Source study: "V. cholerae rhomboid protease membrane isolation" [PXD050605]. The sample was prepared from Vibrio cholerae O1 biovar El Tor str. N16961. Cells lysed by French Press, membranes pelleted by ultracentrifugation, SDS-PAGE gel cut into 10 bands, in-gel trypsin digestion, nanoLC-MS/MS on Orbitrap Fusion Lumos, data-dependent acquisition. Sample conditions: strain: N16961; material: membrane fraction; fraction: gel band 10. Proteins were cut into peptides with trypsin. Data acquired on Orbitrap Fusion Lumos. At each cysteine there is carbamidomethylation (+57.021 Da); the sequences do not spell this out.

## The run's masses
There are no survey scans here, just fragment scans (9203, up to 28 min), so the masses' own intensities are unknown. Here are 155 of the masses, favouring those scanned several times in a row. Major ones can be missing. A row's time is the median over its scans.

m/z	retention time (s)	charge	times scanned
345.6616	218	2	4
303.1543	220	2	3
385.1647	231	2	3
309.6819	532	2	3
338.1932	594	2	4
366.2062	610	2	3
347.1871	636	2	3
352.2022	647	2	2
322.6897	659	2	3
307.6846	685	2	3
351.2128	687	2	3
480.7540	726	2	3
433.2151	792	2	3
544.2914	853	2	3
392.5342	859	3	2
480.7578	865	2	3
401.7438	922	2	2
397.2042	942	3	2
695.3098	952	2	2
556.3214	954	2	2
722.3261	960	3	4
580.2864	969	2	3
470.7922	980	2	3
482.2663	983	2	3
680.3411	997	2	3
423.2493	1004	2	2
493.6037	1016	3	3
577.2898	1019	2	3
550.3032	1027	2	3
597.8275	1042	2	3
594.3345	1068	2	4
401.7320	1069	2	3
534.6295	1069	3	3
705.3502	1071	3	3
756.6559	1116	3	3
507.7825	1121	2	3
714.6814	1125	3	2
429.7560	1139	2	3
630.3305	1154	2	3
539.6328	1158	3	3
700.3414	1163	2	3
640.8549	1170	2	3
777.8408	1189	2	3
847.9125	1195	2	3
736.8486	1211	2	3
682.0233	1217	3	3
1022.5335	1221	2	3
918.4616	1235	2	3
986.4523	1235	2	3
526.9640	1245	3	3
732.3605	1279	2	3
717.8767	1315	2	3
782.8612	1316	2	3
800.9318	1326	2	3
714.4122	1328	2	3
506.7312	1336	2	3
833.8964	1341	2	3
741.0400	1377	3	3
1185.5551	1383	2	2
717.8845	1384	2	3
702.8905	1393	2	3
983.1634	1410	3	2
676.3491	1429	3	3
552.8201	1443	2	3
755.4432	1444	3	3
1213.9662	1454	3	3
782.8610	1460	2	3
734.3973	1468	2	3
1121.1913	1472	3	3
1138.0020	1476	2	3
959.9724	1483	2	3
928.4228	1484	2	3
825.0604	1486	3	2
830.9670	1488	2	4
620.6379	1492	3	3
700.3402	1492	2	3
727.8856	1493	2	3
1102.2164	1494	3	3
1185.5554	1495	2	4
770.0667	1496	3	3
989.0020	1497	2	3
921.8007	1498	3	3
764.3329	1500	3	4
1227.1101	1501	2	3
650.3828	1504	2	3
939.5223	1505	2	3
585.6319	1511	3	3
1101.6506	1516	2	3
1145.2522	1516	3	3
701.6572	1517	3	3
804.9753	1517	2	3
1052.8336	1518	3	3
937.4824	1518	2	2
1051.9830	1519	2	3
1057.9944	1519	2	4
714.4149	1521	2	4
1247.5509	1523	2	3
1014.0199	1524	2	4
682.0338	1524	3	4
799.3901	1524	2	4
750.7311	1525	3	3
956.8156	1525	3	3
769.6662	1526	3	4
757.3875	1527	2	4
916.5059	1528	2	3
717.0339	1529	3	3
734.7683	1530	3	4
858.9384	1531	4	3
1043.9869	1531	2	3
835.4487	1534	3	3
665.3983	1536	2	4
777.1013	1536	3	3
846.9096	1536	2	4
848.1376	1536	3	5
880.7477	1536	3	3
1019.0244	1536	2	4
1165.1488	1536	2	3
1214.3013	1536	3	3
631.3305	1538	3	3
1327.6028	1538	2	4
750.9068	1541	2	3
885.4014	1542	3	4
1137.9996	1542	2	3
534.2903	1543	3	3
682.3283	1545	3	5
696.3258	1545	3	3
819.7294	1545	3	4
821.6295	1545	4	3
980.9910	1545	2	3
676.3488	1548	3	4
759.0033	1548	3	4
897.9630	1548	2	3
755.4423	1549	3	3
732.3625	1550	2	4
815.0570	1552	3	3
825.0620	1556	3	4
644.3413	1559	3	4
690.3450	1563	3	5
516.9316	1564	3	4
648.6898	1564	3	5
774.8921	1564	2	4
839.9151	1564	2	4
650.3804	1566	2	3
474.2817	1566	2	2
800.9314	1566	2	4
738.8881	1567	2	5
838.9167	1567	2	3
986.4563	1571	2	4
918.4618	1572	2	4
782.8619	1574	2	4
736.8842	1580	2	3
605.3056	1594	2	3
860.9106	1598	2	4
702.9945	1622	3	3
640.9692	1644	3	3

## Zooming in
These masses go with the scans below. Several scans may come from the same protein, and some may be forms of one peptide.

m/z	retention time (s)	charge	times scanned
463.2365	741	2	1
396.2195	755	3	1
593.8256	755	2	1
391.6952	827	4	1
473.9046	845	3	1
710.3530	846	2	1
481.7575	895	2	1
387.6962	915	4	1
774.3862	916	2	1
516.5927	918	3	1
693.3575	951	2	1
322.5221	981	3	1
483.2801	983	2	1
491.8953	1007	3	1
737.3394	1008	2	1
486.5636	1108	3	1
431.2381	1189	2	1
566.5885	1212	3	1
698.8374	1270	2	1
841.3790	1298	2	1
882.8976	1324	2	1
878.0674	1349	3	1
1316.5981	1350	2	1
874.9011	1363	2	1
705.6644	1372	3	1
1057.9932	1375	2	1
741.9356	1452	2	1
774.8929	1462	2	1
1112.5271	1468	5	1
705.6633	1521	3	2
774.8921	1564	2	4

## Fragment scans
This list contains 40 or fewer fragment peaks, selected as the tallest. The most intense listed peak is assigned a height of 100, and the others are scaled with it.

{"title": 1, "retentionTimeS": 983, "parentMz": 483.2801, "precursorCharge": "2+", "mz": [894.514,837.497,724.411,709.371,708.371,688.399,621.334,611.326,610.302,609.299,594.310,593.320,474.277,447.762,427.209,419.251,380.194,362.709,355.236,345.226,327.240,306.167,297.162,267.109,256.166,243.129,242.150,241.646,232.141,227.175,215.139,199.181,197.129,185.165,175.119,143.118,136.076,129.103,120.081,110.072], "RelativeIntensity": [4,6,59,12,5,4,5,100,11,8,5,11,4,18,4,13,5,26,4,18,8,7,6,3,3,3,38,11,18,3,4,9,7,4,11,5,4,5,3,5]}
Assigned peaks: 611.326 (y5), 724.411 (y6), 242.150 (b3), 362.709 (y6++), 447.762 (y8++), 345.226 (y3), 232.141 (y2), 419.251 (y7++), 593.320 (y5-H2O), 241.646 (y4++), 175.119 (y1), 199.181 (internal LI-CO), 327.240 (a4), 306.167 (y5++), 837.497 (y7), 297.162 (y5-H2O++), 380.194 (internal IEH), 110.072 (imm H), 621.334 (b6), 894.514 (y8), 355.236 (b4), 474.277 (precursor-H2O++), 267.109 (internal EH), 227.175 (internal LI)
Candidate: AGLIEHLGR [99%]

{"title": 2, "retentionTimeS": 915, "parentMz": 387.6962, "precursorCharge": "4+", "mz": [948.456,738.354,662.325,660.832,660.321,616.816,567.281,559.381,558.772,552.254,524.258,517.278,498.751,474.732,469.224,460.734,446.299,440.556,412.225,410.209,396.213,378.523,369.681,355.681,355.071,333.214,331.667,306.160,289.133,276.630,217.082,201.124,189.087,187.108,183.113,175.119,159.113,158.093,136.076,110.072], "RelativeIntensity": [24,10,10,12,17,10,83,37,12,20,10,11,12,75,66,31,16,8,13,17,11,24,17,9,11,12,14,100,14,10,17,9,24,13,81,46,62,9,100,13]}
Assigned peaks: 136.076 (imm Y), 306.160 (y2), 567.281 (y8++), 474.732 (b8-H2O++), 469.224 (y3), 159.113 (internal VS-CO), 175.119 (y1), 948.456 (b8-H2O), 378.523 (y8+++), 552.254 (internal HREE), 410.209 (b7-H2O++), 289.133 (y2-NH3), 110.072 (imm H), 187.108 (internal VS), 498.751 (y7++), 558.772 (y8-NH3++), 616.816 (y9++), 158.093 (y1-NH3), 201.124 (a2), 440.556 (y10+++)
Candidate: EVSVHREEIYMR [99%]

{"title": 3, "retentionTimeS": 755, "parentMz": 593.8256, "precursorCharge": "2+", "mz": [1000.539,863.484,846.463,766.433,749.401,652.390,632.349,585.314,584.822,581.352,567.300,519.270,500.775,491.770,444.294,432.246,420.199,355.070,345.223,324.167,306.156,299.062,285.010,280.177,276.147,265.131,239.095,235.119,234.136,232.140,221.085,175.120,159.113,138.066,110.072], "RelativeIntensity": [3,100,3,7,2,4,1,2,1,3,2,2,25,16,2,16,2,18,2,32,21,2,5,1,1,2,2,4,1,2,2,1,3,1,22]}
Assigned peaks: 863.484 (y8), 324.167 (b3), 500.775 (y9++), 110.072 (imm H), 306.156 (b3-H2O), 432.246 (y8++), 766.433 (y7), 235.119 (internal HP), 652.390 (y6), 1000.539 (y9), 846.463 (y8-NH3), 581.352 (y5), 159.113 (a2), 585.314 (precursor-NH3++), 444.294 (y4), 345.223 (y3), 519.270 (internal PNAHV), 420.199 (internal HPNA), 749.401 (y7-NH3), 232.140 (y2), 175.120 (y1), 632.349 (internal PNAHVI), 584.822 (precursor-H2O++)
Candidate: SVHPNAHVIGR [99%]

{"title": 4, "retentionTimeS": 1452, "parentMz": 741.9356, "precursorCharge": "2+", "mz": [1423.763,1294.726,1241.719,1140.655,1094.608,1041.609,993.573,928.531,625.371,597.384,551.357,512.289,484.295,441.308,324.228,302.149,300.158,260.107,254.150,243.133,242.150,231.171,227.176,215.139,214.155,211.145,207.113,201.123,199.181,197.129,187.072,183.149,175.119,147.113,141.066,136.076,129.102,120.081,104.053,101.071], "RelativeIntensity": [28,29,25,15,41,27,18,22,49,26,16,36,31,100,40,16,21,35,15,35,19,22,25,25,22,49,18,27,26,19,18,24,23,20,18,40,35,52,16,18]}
Assigned peaks: 1041.609 (y9), 1241.719 (y11), 175.119 (y1), 214.155 (a2), 928.531 (y8), 242.150 (b2), 101.071 (a1), 1140.655 (y10)
Candidate: QLTVIENIINLGR [90%]

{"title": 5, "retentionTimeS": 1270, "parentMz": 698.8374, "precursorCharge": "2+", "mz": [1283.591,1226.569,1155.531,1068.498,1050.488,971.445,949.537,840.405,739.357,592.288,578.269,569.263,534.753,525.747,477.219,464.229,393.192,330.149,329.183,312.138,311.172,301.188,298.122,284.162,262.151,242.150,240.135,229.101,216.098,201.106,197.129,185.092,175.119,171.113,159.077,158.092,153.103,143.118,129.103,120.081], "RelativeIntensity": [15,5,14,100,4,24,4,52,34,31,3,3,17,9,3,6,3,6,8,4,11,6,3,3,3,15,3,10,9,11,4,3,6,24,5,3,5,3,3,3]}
Assigned peaks: 1068.498 (y10), 840.405 (y8), 739.357 (y7), 592.288 (y6), 171.113 (b2), 971.445 (y9), 534.753 (y10++), 242.150 (b3), 1283.591 (y13), 1155.531 (y11), 311.172 (b4-H2O), 201.106 (internal PM-CO), 229.101 (internal PM), 525.747 (y10-H2O++), 216.098 (internal GAS), 329.183 (b4), 330.149 (internal PMT), 464.229 (y4), 175.119 (y1), 301.188 (a4), 159.077 (internal AS), 1226.569 (y12), 153.103 (b2-H2O), 312.138 (internal PMT-H2O), 1050.488 (y10-H2O), 578.269 (y11++), 120.081 (imm F), 569.263 (y11-H2O++), 393.192 (y3), 262.151 (y2), 158.092 (y1-NH3), 477.219 (y9-H2O++), 185.092 (internal SP), 143.118 (a2)
Candidate: IGASPMTFGAAMSR [99%]

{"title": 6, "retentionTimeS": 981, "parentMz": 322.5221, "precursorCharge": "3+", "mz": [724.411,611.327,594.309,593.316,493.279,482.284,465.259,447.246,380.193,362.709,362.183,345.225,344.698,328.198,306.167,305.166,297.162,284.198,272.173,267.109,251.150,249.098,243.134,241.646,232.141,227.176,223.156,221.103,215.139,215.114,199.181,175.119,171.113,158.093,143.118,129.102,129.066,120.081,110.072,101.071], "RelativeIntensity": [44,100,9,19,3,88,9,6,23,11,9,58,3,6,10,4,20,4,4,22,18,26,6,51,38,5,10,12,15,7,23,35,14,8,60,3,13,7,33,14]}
The same neutral mass as scan 1, in a different charge state and at about the same time. The peaks in common include scan 1's y1, y2, y3, y4++, y5, y5++, y6 and y6++.
Assigned peaks: 611.327 (y5), 482.284 (y4), 143.118 (internal GL-CO), 345.225 (y3), 241.646 (y4++), 724.411 (y6), 232.141 (y2), 175.119 (y1), 110.072 (imm H), 249.098 (internal EH-H2O), 380.193 (internal IEH), 199.181 (internal LI-CO), 267.109 (internal EH), 297.162 (y5-H2O++), 593.316 (y5-H2O), 251.150 (internal HL), 215.139 (internal IE-CO), 101.071 (a2), 171.113 (internal GL), 129.066 (b2), 362.709 (y6++), 306.167 (y5++), 223.156 (internal HL-CO), 362.183 (internal IEH-H2O), 465.259 (y4-NH3), 158.093 (y1-NH3), 215.114 (y2-NH3), 243.134 (internal IE), 328.198 (y3-NH3), 227.176 (internal LI), 284.198 (internal GLI), 493.279 (internal LIEH)
Candidate: AGLIEHLGR [99%]

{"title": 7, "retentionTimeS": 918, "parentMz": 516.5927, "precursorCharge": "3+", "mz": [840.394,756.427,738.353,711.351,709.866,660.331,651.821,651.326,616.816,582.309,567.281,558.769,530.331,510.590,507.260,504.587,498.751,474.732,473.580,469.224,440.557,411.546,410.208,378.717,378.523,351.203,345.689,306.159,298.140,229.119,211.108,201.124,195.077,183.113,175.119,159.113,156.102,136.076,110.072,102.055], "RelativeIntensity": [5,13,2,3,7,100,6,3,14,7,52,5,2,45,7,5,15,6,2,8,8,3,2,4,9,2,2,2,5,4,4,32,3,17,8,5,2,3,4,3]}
The same neutral mass as scan 2, in a different charge state and at about the same time. Shared peaks include scan 2's y1, y2, y3, y7++, y8++, y9++ and y10+++.
Assigned peaks: 660.331 (y10++), 567.281 (y8++), 510.590 (precursor-H2O+++), 201.124 (a2), 498.751 (y7++), 616.816 (y9++), 469.224 (y3), 440.557 (y10+++), 175.119 (y1), 582.309 (y4), 709.866 (y11++), 474.732 (b8-H2O++), 651.821 (y10-NH3++), 558.769 (y8-NH3++), 298.140 (b3-H2O), 840.394 (y6), 110.072 (imm H), 229.119 (b2), 211.108 (b2-H2O), 711.351 (y5), 651.326 (y10-H2O++), 411.546 (y9+++), 102.055 (a1), 136.076 (imm Y), 473.580 (y11+++), 306.159 (y2), 345.689 (b6-H2O++), 410.208 (b7-H2O++)
Candidate: EVSVHREEIYMR [99%]

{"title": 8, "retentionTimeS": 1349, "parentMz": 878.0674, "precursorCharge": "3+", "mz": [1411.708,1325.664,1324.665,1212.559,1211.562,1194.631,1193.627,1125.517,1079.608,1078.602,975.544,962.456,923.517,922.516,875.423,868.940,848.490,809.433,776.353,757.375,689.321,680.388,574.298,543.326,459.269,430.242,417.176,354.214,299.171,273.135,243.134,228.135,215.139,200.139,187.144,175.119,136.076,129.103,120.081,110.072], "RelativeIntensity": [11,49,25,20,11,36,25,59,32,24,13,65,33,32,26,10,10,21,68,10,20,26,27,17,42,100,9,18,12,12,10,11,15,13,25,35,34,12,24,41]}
Assigned peaks: 776.353 (y7), 962.456 (y9), 1125.517 (y10), 459.269 (y4), 175.119 (y1), 136.076 (imm Y), 574.298 (y5), 875.423 (y8), 120.081 (imm F), 689.321 (y6), 417.176 (b4-H2O)
Candidate: EASFELCNTEVNIYSVSDDGQVR [90%]

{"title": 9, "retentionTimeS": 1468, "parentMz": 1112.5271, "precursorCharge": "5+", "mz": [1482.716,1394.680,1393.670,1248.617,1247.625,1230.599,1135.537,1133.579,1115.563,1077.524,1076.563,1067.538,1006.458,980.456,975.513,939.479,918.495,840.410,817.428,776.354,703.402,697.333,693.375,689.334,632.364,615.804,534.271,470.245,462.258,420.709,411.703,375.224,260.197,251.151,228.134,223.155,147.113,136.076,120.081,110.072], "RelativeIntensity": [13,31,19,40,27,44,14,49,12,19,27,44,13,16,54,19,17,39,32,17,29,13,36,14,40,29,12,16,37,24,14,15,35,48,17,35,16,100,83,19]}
Assigned peaks: none
Candidate: unassigned

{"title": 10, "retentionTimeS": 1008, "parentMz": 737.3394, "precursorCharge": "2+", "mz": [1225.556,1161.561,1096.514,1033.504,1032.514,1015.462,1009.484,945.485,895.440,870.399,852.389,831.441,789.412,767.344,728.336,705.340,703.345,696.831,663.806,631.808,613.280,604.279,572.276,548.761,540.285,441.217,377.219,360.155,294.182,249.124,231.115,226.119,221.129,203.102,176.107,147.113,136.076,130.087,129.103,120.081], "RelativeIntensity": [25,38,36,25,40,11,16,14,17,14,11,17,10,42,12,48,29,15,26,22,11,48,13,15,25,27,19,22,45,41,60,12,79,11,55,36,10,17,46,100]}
Assigned peaks: 120.081 (imm F), 221.129 (a2), 231.115 (b2-H2O), 705.340 (precursor-CH4SO++), 604.279 (y4), 129.103 (y1-H2O), 294.182 (y2), 767.344 (y5), 249.124 (b2), 1032.514 (y8-CH4SO), 1161.561 (y9-CH4SO), 147.113 (y1), 1096.514 (y8), 703.345 (y5-CH4SO), 441.217 (y3), 663.806 (y10++), 540.285 (y4-CH4SO), 1225.556 (y9), 631.808 (y10-CH4SO++), 360.155 (b3-H2O), 377.219 (y3-CH4SO), 130.087 (y1-NH3), 895.440 (y6), 831.441 (y6-CH4SO), 1009.484 (y7), 548.761 (y8++), 945.485 (y7-CH4SO), 870.399 (b7), 728.336 (precursor-H2O++), 1015.462 (b8-H2O), 613.280 (y9++), 852.389 (b7-H2O), 136.076 (imm Y)
Candidate: FTESNKYYM(+15.99)FK [99%]

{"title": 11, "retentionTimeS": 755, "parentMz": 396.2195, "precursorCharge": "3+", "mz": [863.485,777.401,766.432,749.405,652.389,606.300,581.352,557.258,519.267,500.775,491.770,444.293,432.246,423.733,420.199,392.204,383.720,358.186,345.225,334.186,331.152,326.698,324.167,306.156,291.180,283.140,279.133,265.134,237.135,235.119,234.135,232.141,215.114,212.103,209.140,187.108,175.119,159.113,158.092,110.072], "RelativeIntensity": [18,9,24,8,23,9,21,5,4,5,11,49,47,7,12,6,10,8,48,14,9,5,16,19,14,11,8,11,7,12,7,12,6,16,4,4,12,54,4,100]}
Same neutral mass as scan 3, in a different charge state and at about the same time. The peaks in common include that scan's y3, y4, y5, y6, y7, y8, y8++ and y9++.
Assigned peaks: 110.072 (imm H), 159.113 (a2), 444.293 (y4), 345.225 (y3), 432.246 (y8++), 766.432 (y7), 652.389 (y6), 581.352 (y5), 306.156 (b3-H2O), 863.485 (y8), 212.103 (internal PN), 324.167 (b3), 334.186 (y9+++), 291.180 (y5++), 232.141 (y2), 420.199 (internal HPNA), 175.119 (y1), 235.119 (internal HP), 283.140 (internal PNA), 383.720 (y7++), 606.300 (b6), 749.405 (y7-NH3), 423.733 (y8-NH3++), 237.135 (internal VH), 215.114 (y2-NH3), 500.775 (y9++), 326.698 (y6++), 209.140 (internal VH-CO), 187.108 (b2), 519.267 (internal PNAHV), 158.092 (y1-NH3)
Candidate: SVHPNAHVIGR [99%]

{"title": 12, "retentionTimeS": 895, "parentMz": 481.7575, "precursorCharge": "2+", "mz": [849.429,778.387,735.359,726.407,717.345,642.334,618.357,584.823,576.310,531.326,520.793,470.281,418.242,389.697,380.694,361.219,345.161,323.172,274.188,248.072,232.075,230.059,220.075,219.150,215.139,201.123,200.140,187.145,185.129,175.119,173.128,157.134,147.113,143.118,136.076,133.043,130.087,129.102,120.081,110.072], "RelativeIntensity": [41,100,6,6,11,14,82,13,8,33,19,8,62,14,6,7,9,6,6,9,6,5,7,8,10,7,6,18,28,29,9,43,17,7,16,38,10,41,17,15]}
Assigned peaks: 778.387 (y7), 618.357 (y6), 418.242 (y4), 157.134 (a2), 849.429 (y8), 133.043 (imm C(cam)), 531.326 (y5), 175.119 (y1), 185.129 (b2), 389.697 (y7++), 173.128 (internal SI-CO), 248.072 (internal CS), 345.161 (b3), 201.123 (internal SI), 220.075 (internal CS-CO), 361.219 (y3), 380.694 (y7-H2O++), 232.075 (internal AC), 274.188 (y2), 230.059 (internal CS-H2O)
Candidate: LACSIGSVR [99%]

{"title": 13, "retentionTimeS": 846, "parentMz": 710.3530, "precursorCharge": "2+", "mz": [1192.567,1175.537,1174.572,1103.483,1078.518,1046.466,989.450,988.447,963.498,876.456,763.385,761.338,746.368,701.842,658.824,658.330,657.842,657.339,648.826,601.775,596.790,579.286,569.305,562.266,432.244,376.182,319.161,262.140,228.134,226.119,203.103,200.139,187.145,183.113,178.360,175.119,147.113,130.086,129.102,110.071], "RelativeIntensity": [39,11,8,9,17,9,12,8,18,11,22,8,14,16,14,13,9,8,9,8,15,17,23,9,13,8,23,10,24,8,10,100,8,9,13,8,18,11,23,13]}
Assigned peaks: 200.139 (a2), 1192.567 (y11), 228.134 (b2), 319.161 (y3), 129.102 (y1-H2O), 569.305 (y5), 763.385 (y7), 963.498 (y9), 147.113 (y1), 1078.518 (y10), 701.842 (precursor-NH3++), 596.790 (y11++), 746.368 (y7-NH3), 110.071 (imm H), 432.244 (y4), 130.086 (y1-NH3), 876.456 (y8), 1175.537 (y11-NH3), 262.140 (y2), 1174.572 (y11-H2O), 988.447 (b9)
Candidate: NINDSLGHHIGDK [99%]

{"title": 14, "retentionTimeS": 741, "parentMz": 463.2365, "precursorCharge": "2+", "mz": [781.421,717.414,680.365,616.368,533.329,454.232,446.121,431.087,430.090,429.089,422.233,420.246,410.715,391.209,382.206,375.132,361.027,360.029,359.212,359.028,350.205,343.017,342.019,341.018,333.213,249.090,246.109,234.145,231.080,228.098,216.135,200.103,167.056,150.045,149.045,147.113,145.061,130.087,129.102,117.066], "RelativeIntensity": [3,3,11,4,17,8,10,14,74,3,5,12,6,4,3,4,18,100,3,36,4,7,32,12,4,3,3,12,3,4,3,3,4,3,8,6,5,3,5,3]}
Assigned peaks: 533.329 (y5), 234.145 (y2), 420.246 (y4), 680.365 (y6), 454.232 (precursor-H2O++), 410.715 (y8-H2O++), 147.113 (y1), 129.102 (y1-H2O), 145.061 (b2), 616.368 (y6-CH4SO), 391.209 (y7++), 375.132 (b4-H2O), 333.213 (y3), 228.098 (b3-H2O), 246.109 (b3), 216.135 (y2-H2O), 359.212 (y7-CH4SO++), 382.206 (y7-H2O++), 117.066 (a2), 130.087 (y1-NH3), 717.414 (y7-CH4SO)
Candidate: SGTM(+15.99)ISVSK [99%]

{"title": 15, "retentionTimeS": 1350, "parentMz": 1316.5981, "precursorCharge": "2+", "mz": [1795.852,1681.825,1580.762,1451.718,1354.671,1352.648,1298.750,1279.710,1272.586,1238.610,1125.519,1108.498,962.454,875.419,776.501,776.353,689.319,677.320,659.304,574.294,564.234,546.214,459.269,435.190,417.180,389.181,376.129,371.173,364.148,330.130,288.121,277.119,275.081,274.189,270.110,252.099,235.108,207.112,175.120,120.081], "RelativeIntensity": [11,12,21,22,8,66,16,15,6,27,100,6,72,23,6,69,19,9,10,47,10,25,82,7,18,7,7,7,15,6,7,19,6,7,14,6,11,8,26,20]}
Same neutral mass as scan 8, in a different charge state and at about the same time. Recurring here: scan 8's y1, y4, y5, y6, y7, y8, y9 and y10.
Assigned peaks: 1125.519 (y10), 459.269 (y4), 962.454 (y9), 776.353 (y7), 1352.648 (y12), 574.294 (y5), 1238.610 (y11), 175.120 (y1), 546.214 (b5-H2O), 875.419 (y8), 1451.718 (y13), 1580.762 (y14), 120.081 (imm F), 689.319 (y6), 277.119 (internal FE), 417.180 (b4-H2O), 270.110 (b3-H2O), 1681.825 (y15), 235.108 (internal SF), 1795.852 (y16), 659.304 (b6-H2O), 564.234 (b5), 677.320 (b6), 207.112 (internal SF-CO), 274.189 (y2), 288.121 (b3), 435.190 (b4), 376.129 (internal CNT), 1108.498 (y10-NH3), 275.081 (internal CN)
Candidate: EASFELCNTEVNIYSVSDDGQVR [99%]

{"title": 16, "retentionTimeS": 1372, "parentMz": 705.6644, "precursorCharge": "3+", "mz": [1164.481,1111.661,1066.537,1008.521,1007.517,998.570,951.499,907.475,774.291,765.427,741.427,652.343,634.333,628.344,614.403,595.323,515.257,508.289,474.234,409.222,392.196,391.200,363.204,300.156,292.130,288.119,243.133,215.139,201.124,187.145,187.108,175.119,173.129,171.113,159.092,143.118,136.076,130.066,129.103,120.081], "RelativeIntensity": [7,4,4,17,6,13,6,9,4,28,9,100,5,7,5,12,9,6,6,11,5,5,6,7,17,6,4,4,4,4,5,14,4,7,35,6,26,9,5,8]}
Assigned peaks: 652.343 (y6), 159.092 (imm W), 765.427 (y7), 136.076 (imm Y), 292.130 (b3), 175.119 (y1), 595.323 (y5), 409.222 (y3), 171.113 (internal LG), 1164.481 (b11), 951.499 (y8), 143.118 (internal LG-CO), 508.289 (y4), 363.204 (a4), 392.196 (y3-NH3), 634.333 (y6-H2O), 391.200 (b4), 187.108 (internal VS), 173.129 (internal SI-CO), 1066.537 (y9), 201.124 (internal SI)
Candidate: AGYVSIDNNDDWLGSVYAR [99%]

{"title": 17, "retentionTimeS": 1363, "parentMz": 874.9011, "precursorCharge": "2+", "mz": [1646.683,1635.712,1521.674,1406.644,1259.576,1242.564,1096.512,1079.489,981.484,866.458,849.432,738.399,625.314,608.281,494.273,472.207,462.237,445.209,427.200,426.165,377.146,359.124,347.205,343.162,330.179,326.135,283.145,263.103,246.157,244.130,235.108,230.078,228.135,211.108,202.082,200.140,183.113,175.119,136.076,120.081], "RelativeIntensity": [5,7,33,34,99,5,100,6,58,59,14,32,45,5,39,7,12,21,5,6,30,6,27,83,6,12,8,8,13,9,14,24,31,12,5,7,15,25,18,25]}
Assigned peaks: 1096.512 (y9), 1259.576 (y10), 343.162 (b3), 866.458 (y7), 981.484 (y8), 625.314 (y5), 494.273 (y4), 1406.644 (y11), 1521.674 (y12), 738.399 (y6), 228.135 (b2), 377.146 (internal NDF), 347.205 (y3), 175.119 (y1), 120.081 (imm F), 230.078 (internal ND), 136.076 (imm Y), 235.108 (internal DF-CO), 849.432 (y7-NH3), 246.157 (y2), 211.108 (b2-NH3), 326.135 (b3-NH3), 263.103 (internal DF), 1635.712 (y13), 200.140 (a2), 472.207 (internal DDQL), 1079.489 (y9-NH3), 426.165 (internal DFY), 330.179 (y3-NH3), 202.082 (internal ND-CO)
Candidate: INDFYDDQLMFTAR [99%]

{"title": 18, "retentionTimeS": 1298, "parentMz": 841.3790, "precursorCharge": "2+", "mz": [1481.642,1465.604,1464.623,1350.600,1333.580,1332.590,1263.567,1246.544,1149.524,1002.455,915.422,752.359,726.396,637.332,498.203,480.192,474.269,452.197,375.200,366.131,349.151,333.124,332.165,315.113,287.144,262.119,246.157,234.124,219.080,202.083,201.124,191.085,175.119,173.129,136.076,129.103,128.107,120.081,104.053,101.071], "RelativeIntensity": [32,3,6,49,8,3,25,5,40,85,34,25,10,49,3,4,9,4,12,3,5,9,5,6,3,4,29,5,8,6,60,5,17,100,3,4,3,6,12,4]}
Assigned peaks: 173.129 (a2), 1002.455 (y8), 201.124 (b2), 1350.600 (y11), 637.332 (y5), 1149.524 (y9), 915.422 (y7), 1481.642 (y12), 246.157 (y2), 1263.567 (y10), 752.359 (y6), 175.119 (y1), 375.200 (y3), 104.053 (imm M), 333.124 (internal MSN), 474.269 (y4), 219.080 (internal MS), 1333.580 (y11-NH3), 202.083 (internal SN), 1464.623 (y12-NH3), 315.113 (internal MSN-H2O), 120.081 (imm F), 332.165 (b3), 1246.544 (y10-NH3), 234.124 (internal NF-CO), 349.151 (internal SNF), 191.085 (internal MS-CO), 480.192 (internal MSNF), 262.119 (internal NF), 136.076 (imm Y), 1332.590 (y11-H2O), 366.131 (internal SYD)
Candidate: TVMSNFSYDYVEAR [99%]

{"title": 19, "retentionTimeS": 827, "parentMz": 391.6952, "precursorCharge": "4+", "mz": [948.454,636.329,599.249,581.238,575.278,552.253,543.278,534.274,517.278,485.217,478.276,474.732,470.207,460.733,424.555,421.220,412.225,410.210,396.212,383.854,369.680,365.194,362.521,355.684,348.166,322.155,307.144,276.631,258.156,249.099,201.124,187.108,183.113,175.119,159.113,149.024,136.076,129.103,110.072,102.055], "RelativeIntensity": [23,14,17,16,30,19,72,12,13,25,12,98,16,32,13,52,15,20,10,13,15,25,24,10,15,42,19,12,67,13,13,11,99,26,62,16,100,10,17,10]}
Against scan 7, this peptide measures about 16.00 Da heavier. Shared peaks include scan 7's y1. Shifted by that mass, divided by the ion's charge: that scan's y2 to 322.155, y3 to 485.217, y8++ to 575.278.
Assigned peaks: 136.076 (imm Y), 474.732 (b8-H2O++), 543.278 (y8-CH4SO++), 258.156 (y2-CH4SO), 421.220 (y3-CH4SO), 322.155 (y2), 575.278 (y8++), 175.119 (y1), 485.217 (y3), 948.454 (b8-H2O), 410.210 (b7-H2O++), 552.253 (internal HREE), 110.072 (imm H), 383.854 (y8+++), 201.124 (a2), 102.055 (a1)
Candidate: EVSVHREEIYM(+15.99)R [90%]
Probable second peptide in the scan: QHVIVEYCK, charge 3, m/z 392.53; its peaks: 307.144 (y2), 365.194 (b3), 470.207 (y3), 478.276 (b4), 599.249 (y4)

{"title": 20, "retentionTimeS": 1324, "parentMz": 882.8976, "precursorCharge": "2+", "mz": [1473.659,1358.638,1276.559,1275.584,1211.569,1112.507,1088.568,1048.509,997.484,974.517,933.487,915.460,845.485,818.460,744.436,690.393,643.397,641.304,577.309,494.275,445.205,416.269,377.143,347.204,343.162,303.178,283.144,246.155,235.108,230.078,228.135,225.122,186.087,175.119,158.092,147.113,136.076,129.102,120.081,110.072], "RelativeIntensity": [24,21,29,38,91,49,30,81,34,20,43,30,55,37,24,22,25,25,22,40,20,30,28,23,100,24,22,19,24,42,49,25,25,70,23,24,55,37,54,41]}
Against scan 17, the neutral mass is about 15.99 Da heavier. Shared peaks include that scan's b2, b3, y1, y2, y3 and y4. Shifted by that mass: that scan's y5 to 641.304, y8 to 997.484, y9 to 1112.507, y10 to 1275.584.
Assigned peaks: 343.162 (b3), 1211.569 (y10-CH4SO), 1048.509 (y9-CH4SO), 175.119 (y1), 136.076 (imm Y), 120.081 (imm F), 228.135 (b2), 1112.507 (y9), 933.487 (y8-CH4SO), 494.275 (y4), 1275.584 (y10), 997.484 (y8), 641.304 (y5), 1473.659 (y12-CH4SO), 158.092 (y1-NH3), 347.204 (y3), 577.309 (y5-CH4SO), 690.393 (y6-CH4SO), 1358.638 (y11-CH4SO), 246.155 (y2)
Candidate: INDFYDDQLM(+15.99)FTAR [99%]

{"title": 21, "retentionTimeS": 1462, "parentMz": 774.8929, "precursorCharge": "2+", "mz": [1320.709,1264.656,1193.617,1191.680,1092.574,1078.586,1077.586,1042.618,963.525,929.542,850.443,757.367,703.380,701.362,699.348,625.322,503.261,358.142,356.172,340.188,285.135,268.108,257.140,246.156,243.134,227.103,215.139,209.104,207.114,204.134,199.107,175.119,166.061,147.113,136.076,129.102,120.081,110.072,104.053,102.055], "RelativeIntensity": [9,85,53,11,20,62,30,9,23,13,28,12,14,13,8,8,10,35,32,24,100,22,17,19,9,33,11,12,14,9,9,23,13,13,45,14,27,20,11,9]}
Assigned peaks: 285.135 (b2), 1264.656 (y12), 1193.617 (y11), 356.172 (b3), 850.443 (y8), 120.081 (imm F), 175.119 (y1), 963.525 (y9), 110.072 (imm H), 1092.574 (y10), 246.156 (y2), 257.140 (a2), 703.380 (y7), 701.362 (y13++), 209.104 (internal HA), 215.139 (internal EL-CO), 503.261 (y5), 243.134 (internal EL), 102.055 (imm E), 699.348 (b6)
Candidate: FHATELFSLGAEAR [99%]

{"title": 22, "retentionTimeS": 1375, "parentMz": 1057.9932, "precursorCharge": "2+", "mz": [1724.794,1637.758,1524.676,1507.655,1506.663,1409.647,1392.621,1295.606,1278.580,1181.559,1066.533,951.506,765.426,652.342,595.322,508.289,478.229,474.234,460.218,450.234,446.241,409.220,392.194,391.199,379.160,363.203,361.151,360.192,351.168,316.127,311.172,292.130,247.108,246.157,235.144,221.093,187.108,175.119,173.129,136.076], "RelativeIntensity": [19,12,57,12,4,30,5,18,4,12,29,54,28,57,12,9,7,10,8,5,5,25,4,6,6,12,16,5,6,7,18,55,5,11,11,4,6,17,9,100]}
The same neutral mass as scan 16, in a different charge state and at about the same time. Shared peaks include that scan's y1, y3, y4, y5, y6, y7, y8 and y9.
Assigned peaks: 136.076 (imm Y), 652.342 (y6), 1524.676 (y13), 292.130 (b3), 951.506 (y8), 1409.647 (y12), 1066.533 (y9), 765.426 (y7), 409.220 (y3), 1724.794 (y15), 1295.606 (y11), 175.119 (y1), 1637.758 (y14), 1181.559 (y10), 1507.655 (y13-NH3), 363.203 (a4), 595.322 (y5), 246.157 (y2), 508.289 (y4), 460.218 (b5-H2O), 478.229 (b5), 391.199 (b4), 187.108 (internal VS), 1392.621 (y12-NH3), 450.234 (a5), 392.194 (y3-NH3), 221.093 (internal GY), 1506.663 (y13-H2O), 1278.580 (y11-NH3)
Candidate: AGYVSIDNNDDWLGSVYAR [99%]

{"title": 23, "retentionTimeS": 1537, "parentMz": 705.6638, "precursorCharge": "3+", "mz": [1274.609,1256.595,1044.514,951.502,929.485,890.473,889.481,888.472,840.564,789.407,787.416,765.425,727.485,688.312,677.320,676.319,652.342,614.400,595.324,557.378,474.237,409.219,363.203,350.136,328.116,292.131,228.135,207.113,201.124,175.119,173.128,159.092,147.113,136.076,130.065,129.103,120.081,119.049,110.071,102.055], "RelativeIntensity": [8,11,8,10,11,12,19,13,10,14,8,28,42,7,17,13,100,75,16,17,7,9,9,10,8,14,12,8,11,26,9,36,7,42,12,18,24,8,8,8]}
Same precursor as scan 16, but 3 min later. Recurring here: scan 16's b3, y1, y3, y5, y6, y7 and y8.
Assigned peaks: 652.342 (y6), 136.076 (imm Y), 159.092 (imm W), 765.425 (y7), 175.119 (y1), 595.324 (y5), 292.131 (b3), 951.502 (y8), 409.219 (y3)
Candidate: AGYVSIDNNDDWLGSVYAR [90%]
Probable second peptide in the scan: KVQLNCSVDETLLGGVIIR, charge 3, m/z 705.39; its peaks: 557.378 (y5), 614.400 (y6), 727.485 (y7), 840.564 (y8), 929.485 (b8), 1044.514 (b9), 1274.609 (b11)

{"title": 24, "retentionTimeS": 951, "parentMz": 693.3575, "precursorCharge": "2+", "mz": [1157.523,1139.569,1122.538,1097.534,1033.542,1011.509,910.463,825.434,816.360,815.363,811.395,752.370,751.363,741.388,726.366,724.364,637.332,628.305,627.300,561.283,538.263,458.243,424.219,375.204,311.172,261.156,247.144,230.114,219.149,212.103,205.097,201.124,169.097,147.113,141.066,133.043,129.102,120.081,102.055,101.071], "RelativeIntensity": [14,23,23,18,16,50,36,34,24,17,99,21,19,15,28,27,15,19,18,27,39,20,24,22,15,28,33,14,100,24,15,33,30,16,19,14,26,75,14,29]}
Assigned peaks: 219.149 (a2), 811.395 (y7), 120.081 (imm F), 1011.509 (y9), 538.263 (y4), 910.463 (y8), 247.144 (b2), 201.124 (internal TV), 101.071 (imm Q), 261.156 (y2), 561.283 (y10-H2O++), 724.364 (y6), 129.102 (y1-H2O), 212.103 (internal QT-H2O), 424.219 (y3), 1122.538 (y10-NH3), 1139.569 (y10), 375.204 (b3), 458.243 (b4-H2O), 147.113 (y1), 637.332 (y5), 230.114 (internal QT)
Candidate: FVQTVSSVNYNK [99%]

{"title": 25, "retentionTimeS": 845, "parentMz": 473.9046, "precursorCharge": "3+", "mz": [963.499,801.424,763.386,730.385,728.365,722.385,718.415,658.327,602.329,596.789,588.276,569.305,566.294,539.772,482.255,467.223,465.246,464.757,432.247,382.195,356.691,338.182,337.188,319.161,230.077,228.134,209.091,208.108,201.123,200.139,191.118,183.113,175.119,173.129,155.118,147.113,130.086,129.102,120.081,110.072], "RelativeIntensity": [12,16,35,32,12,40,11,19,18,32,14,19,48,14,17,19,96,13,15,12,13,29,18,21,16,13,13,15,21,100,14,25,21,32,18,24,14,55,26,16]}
Same neutral mass as scan 13, at another charge and at about the same time. Shared peaks include scan 13's b2, y1, y3, y4, y5, y7, y9 and y11++.
Assigned peaks: 200.139 (a2), 129.102 (y1-H2O), 763.386 (y7), 596.789 (y11++), 147.113 (y1), 319.161 (y3), 569.305 (y5), 482.255 (y9++), 110.072 (imm H), 432.247 (y4), 588.276 (y11-NH3++), 539.772 (y10++), 130.086 (y1-NH3), 228.134 (b2), 963.499 (y9), 382.195 (y7++)
Candidate: NINDSLGHHIGDK [99%]

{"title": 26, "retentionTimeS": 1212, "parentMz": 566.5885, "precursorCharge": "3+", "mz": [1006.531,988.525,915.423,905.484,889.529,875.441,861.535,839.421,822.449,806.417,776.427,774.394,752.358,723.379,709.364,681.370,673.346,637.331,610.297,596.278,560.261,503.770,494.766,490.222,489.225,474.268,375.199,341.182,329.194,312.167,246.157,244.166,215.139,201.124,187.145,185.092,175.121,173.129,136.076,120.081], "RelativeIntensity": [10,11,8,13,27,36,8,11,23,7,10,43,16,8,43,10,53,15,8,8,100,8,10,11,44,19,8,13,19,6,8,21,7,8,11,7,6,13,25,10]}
Relative to scan 18, the neutral mass is about 16.00 Da heavier. Recurring here: that scan's b2, y1, y2, y3, y4, y5, y6 and y7.
Assigned peaks: 136.076 (imm Y), 474.268 (y4), 752.358 (y6), 637.331 (y5), 173.129 (a2), 120.081 (imm F), 375.199 (y3), 915.423 (y7), 201.124 (b2), 246.157 (y2), 175.121 (y1)
Candidate: TVM(+15.99)SNFSYDYVEAR [99%]
Probable second peptide in the scan: VTSHNGLLTTLACGPR, charge 3, m/z 566.30; its peaks: 329.194 (y3), 489.225 (y4), 560.261 (y5), 596.278 (b6), 673.346 (y6), 709.364 (b7), 774.394 (y7), 822.449 (b8), 875.441 (y8), 988.525 (y9)

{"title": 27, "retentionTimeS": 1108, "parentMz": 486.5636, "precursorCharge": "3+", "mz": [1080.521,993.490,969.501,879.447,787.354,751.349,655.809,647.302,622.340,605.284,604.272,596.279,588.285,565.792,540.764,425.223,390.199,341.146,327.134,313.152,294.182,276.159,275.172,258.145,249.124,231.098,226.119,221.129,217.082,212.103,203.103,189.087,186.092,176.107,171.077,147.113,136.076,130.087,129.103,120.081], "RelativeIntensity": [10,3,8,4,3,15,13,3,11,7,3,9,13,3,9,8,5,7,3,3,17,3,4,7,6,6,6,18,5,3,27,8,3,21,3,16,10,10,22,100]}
Relative to scan 10, this peptide measures about 16.00 Da lighter. Recurring here: that scan's b2, y1 and y2. Shifted by that mass: scan 10's y3 to 425.223, y4 to 588.285, y5 to 751.349, y6 to 879.447, y7 to 993.490.
Assigned peaks: 120.081 (imm F), 203.103 (internal TE-CO), 129.103 (y1-H2O), 221.129 (a2), 294.182 (y2), 147.113 (y1), 751.349 (y5), 655.809 (y10++), 588.285 (y4), 136.076 (imm Y), 130.087 (y1-NH3), 1080.521 (y8), 596.279 (y9-H2O++), 540.764 (y8++), 425.223 (y3), 189.087 (internal ES-CO), 605.284 (y9++), 249.124 (b2), 231.098 (internal TE), 217.082 (internal ES), 879.447 (y6), 993.490 (y7), 647.302 (y10-NH3++), 327.134 (internal YY)
Candidate: FTESNKYYMFK [99%]

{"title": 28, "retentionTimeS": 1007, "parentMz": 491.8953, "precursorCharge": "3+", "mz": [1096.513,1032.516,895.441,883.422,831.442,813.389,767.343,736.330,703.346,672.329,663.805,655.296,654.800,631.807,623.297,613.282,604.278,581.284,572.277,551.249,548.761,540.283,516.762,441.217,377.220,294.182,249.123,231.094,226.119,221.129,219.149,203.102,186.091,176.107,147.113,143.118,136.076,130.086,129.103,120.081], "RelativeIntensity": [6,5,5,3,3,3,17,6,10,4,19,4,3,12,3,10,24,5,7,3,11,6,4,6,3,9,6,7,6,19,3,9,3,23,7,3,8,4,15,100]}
The same neutral mass as scan 10, in a different charge state and at about the same time. The peaks in common include that scan's y3, y4, y5, y6, y8, y8++, y9++ and y10++.
Assigned peaks: 120.081 (imm F), 604.278 (y4), 221.129 (a2), 663.805 (y10++), 767.343 (y5), 129.103 (y1-H2O), 631.807 (y10-CH4SO++), 548.761 (y8++), 703.346 (y5-CH4SO), 613.282 (y9++), 294.182 (y2), 136.076 (imm Y), 147.113 (y1), 540.283 (y4-CH4SO), 441.217 (y3), 1096.513 (y8), 249.123 (b2), 895.441 (y6), 581.284 (y9-CH4SO++), 1032.516 (y8-CH4SO), 655.296 (y10-NH3++), 130.086 (y1-NH3), 516.762 (y8-CH4SO++), 654.800 (y10-H2O++), 831.442 (y6-CH4SO), 377.220 (y3-CH4SO)
Candidate: FTESNKYYM(+15.99)FK [99%]

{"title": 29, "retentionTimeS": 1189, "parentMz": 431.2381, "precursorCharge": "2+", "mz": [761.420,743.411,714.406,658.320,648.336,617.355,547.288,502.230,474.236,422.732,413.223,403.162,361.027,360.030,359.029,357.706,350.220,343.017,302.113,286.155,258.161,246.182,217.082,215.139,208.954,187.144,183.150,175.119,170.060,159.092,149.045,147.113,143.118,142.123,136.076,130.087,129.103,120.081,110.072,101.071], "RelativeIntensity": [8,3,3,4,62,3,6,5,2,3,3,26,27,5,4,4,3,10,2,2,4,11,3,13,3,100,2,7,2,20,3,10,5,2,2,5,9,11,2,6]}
Assigned peaks: 120.081 (imm F), 147.113 (y1), 129.103 (y1-H2O), 130.087 (y1-NH3), 357.706 (y6++), 422.732 (precursor-NH3++), 714.406 (y6), 617.355 (y5)
Candidate: FPIDELK [65%] / something else [35%]

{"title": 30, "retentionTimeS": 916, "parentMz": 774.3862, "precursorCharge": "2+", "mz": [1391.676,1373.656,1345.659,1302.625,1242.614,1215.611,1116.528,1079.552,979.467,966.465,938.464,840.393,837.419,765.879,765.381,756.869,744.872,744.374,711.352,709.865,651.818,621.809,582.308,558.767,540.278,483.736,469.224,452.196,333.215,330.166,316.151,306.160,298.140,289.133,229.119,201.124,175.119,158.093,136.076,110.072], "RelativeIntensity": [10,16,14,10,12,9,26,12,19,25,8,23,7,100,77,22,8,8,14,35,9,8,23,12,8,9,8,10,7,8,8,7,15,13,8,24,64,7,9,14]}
The same neutral mass as scan 7, at another charge and at about the same time. Recurring here: that scan's b2, y1, y2, y3, y4, y5, y6 and y11++.
Assigned peaks: 765.879 (precursor-NH3++), 765.381 (precursor-H2O++), 175.119 (y1), 709.865 (y11++), 1116.528 (y8-NH3), 966.465 (b8), 201.124 (a2), 582.308 (y4), 840.393 (y6), 979.467 (y7-NH3), 1373.656 (b11), 298.140 (b3-H2O), 711.352 (y5), 110.072 (imm H), 1345.659 (a11), 289.133 (y2-NH3), 558.767 (y8-NH3++), 1242.614 (b10), 1079.552 (b9), 452.196 (y3-NH3), 1302.625 (y10-NH3), 651.818 (y10-NH3++), 483.736 (b8++), 136.076 (imm Y), 621.809 (b10++), 540.278 (b9++), 469.224 (y3), 229.119 (b2), 316.151 (b3), 837.419 (b7), 306.160 (y2), 158.093 (y1-NH3)
Candidate: EVSVHREEIYMR [99%]

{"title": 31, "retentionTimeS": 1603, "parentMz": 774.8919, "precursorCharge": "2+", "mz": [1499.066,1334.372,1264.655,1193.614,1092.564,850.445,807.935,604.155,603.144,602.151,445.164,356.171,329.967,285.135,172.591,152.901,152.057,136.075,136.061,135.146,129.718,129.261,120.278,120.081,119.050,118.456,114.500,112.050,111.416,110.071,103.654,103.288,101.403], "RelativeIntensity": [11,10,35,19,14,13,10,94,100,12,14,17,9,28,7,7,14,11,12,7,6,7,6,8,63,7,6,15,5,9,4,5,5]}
The same precursor as scan 21, but 2 min later. Shared peaks include that scan's b2, b3, y8, y10, y11 and y12.
Assigned peaks: 1264.655 (y12), 285.135 (b2), 1193.614 (y11), 356.171 (b3), 1092.564 (y10), 850.445 (y8), 110.071 (imm H), 120.081 (imm F)
Candidate: FHATELFSLGAEAR [90%]

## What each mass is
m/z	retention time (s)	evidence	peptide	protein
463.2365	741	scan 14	SGTM(+15.99)ISVSK	Lipoprotein (Q9KTG0)
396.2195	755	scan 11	SVHPNAHVIGR	Outer membrane protein beta-barrel domain-containing protein (Q9KSV2)
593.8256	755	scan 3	SVHPNAHVIGR	Outer membrane protein beta-barrel domain-containing protein (Q9KSV2)
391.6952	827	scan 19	EVSVHREEIYM(+15.99)R	csrA
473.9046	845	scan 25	NINDSLGHHIGDK	cyclic-guanylate-specific phosphodiesterase (Q9KU70)
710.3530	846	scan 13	NINDSLGHHIGDK	cyclic-guanylate-specific phosphodiesterase (Q9KU70)
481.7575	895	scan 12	LACSIGSVR	cyclic-guanylate-specific phosphodiesterase (Q9KU70)
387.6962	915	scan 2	EVSVHREEIYMR	csrA
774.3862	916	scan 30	EVSVHREEIYMR	csrA
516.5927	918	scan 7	EVSVHREEIYMR	csrA
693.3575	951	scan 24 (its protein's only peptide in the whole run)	FVQTVSSVNYNK	Uncharacterized protein (Q9KS13) (rests on one peptide)
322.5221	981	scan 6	AGLIEHLGR	cyclic-guanylate-specific phosphodiesterase (Q9KU70)
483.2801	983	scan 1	AGLIEHLGR	cyclic-guanylate-specific phosphodiesterase (Q9KU70)
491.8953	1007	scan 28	FTESNKYYM(+15.99)FK	Lipoprotein (Q9KTG0)
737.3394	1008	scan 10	FTESNKYYM(+15.99)FK	Lipoprotein (Q9KTG0)
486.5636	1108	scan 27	FTESNKYYMFK	Lipoprotein (Q9KTG0)
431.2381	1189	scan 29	FPIDELK (uncertain)	cyclic-guanylate-specific phosphodiesterase (Q9KU70), if the peptide is right
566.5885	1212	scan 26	TVM(+15.99)SNFSYDYVEAR	Outer membrane protein beta-barrel domain-containing protein (Q9KSV2)
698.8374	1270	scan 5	IGASPMTFGAAMSR	Outer membrane protein beta-barrel domain-containing protein (Q9KSV2)
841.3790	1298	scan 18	TVMSNFSYDYVEAR	Outer membrane protein beta-barrel domain-containing protein (Q9KSV2)
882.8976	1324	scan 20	INDFYDDQLM(+15.99)FTAR	Outer membrane protein beta-barrel domain-containing protein (Q9KSV2)
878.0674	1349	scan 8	EASFELCNTEVNIYSVSDDGQVR	Lipoprotein (Q9KTG0)
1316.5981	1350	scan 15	EASFELCNTEVNIYSVSDDGQVR	Lipoprotein (Q9KTG0)
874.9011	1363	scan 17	INDFYDDQLMFTAR	Outer membrane protein beta-barrel domain-containing protein (Q9KSV2)
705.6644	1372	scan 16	AGYVSIDNNDDWLGSVYAR	Outer membrane protein beta-barrel domain-containing protein (Q9KSV2)
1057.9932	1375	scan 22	AGYVSIDNNDDWLGSVYAR	Outer membrane protein beta-barrel domain-containing protein (Q9KSV2)
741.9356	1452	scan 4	QLTVIENIINLGR	cyclic-guanylate-specific phosphodiesterase (Q9KU70)
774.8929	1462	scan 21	FHATELFSLGAEAR	Outer membrane protein beta-barrel domain-containing protein (Q9KSV2)
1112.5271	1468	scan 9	no label	-
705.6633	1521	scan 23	AGYVSIDNNDDWLGSVYAR	Outer membrane protein beta-barrel domain-containing protein (Q9KSV2)
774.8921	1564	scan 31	FHATELFSLGAEAR	Outer membrane protein beta-barrel domain-containing protein (Q9KSV2)

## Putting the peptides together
- Scans 1, 4, 6, 12, 13 and 25: 4 peptides of cyclic-guanylate-specific phosphodiesterase (VC_0653, Q9KU70). These scans cover residues 296-308, 372-380, 484-492 and 616-628 of its 684 residues. Scan 29 may belong here too.
- Scans 3, 5, 11, 16, 17, 18, 20, 21, 22, 23, 26 and 31: 6 peptides of Outer membrane protein beta-barrel domain-containing protein (VC_1154, Q9KSV2). These scans cover residues 27-65 and 133-179 of its 182 residues.
- Scans 8, 10, 14, 15, 27 and 28: 3 peptides of Lipoprotein (VC_0942, Q9KTG0). These scans cover residues 38-60, 96-106 and 109-117 of its 117 residues.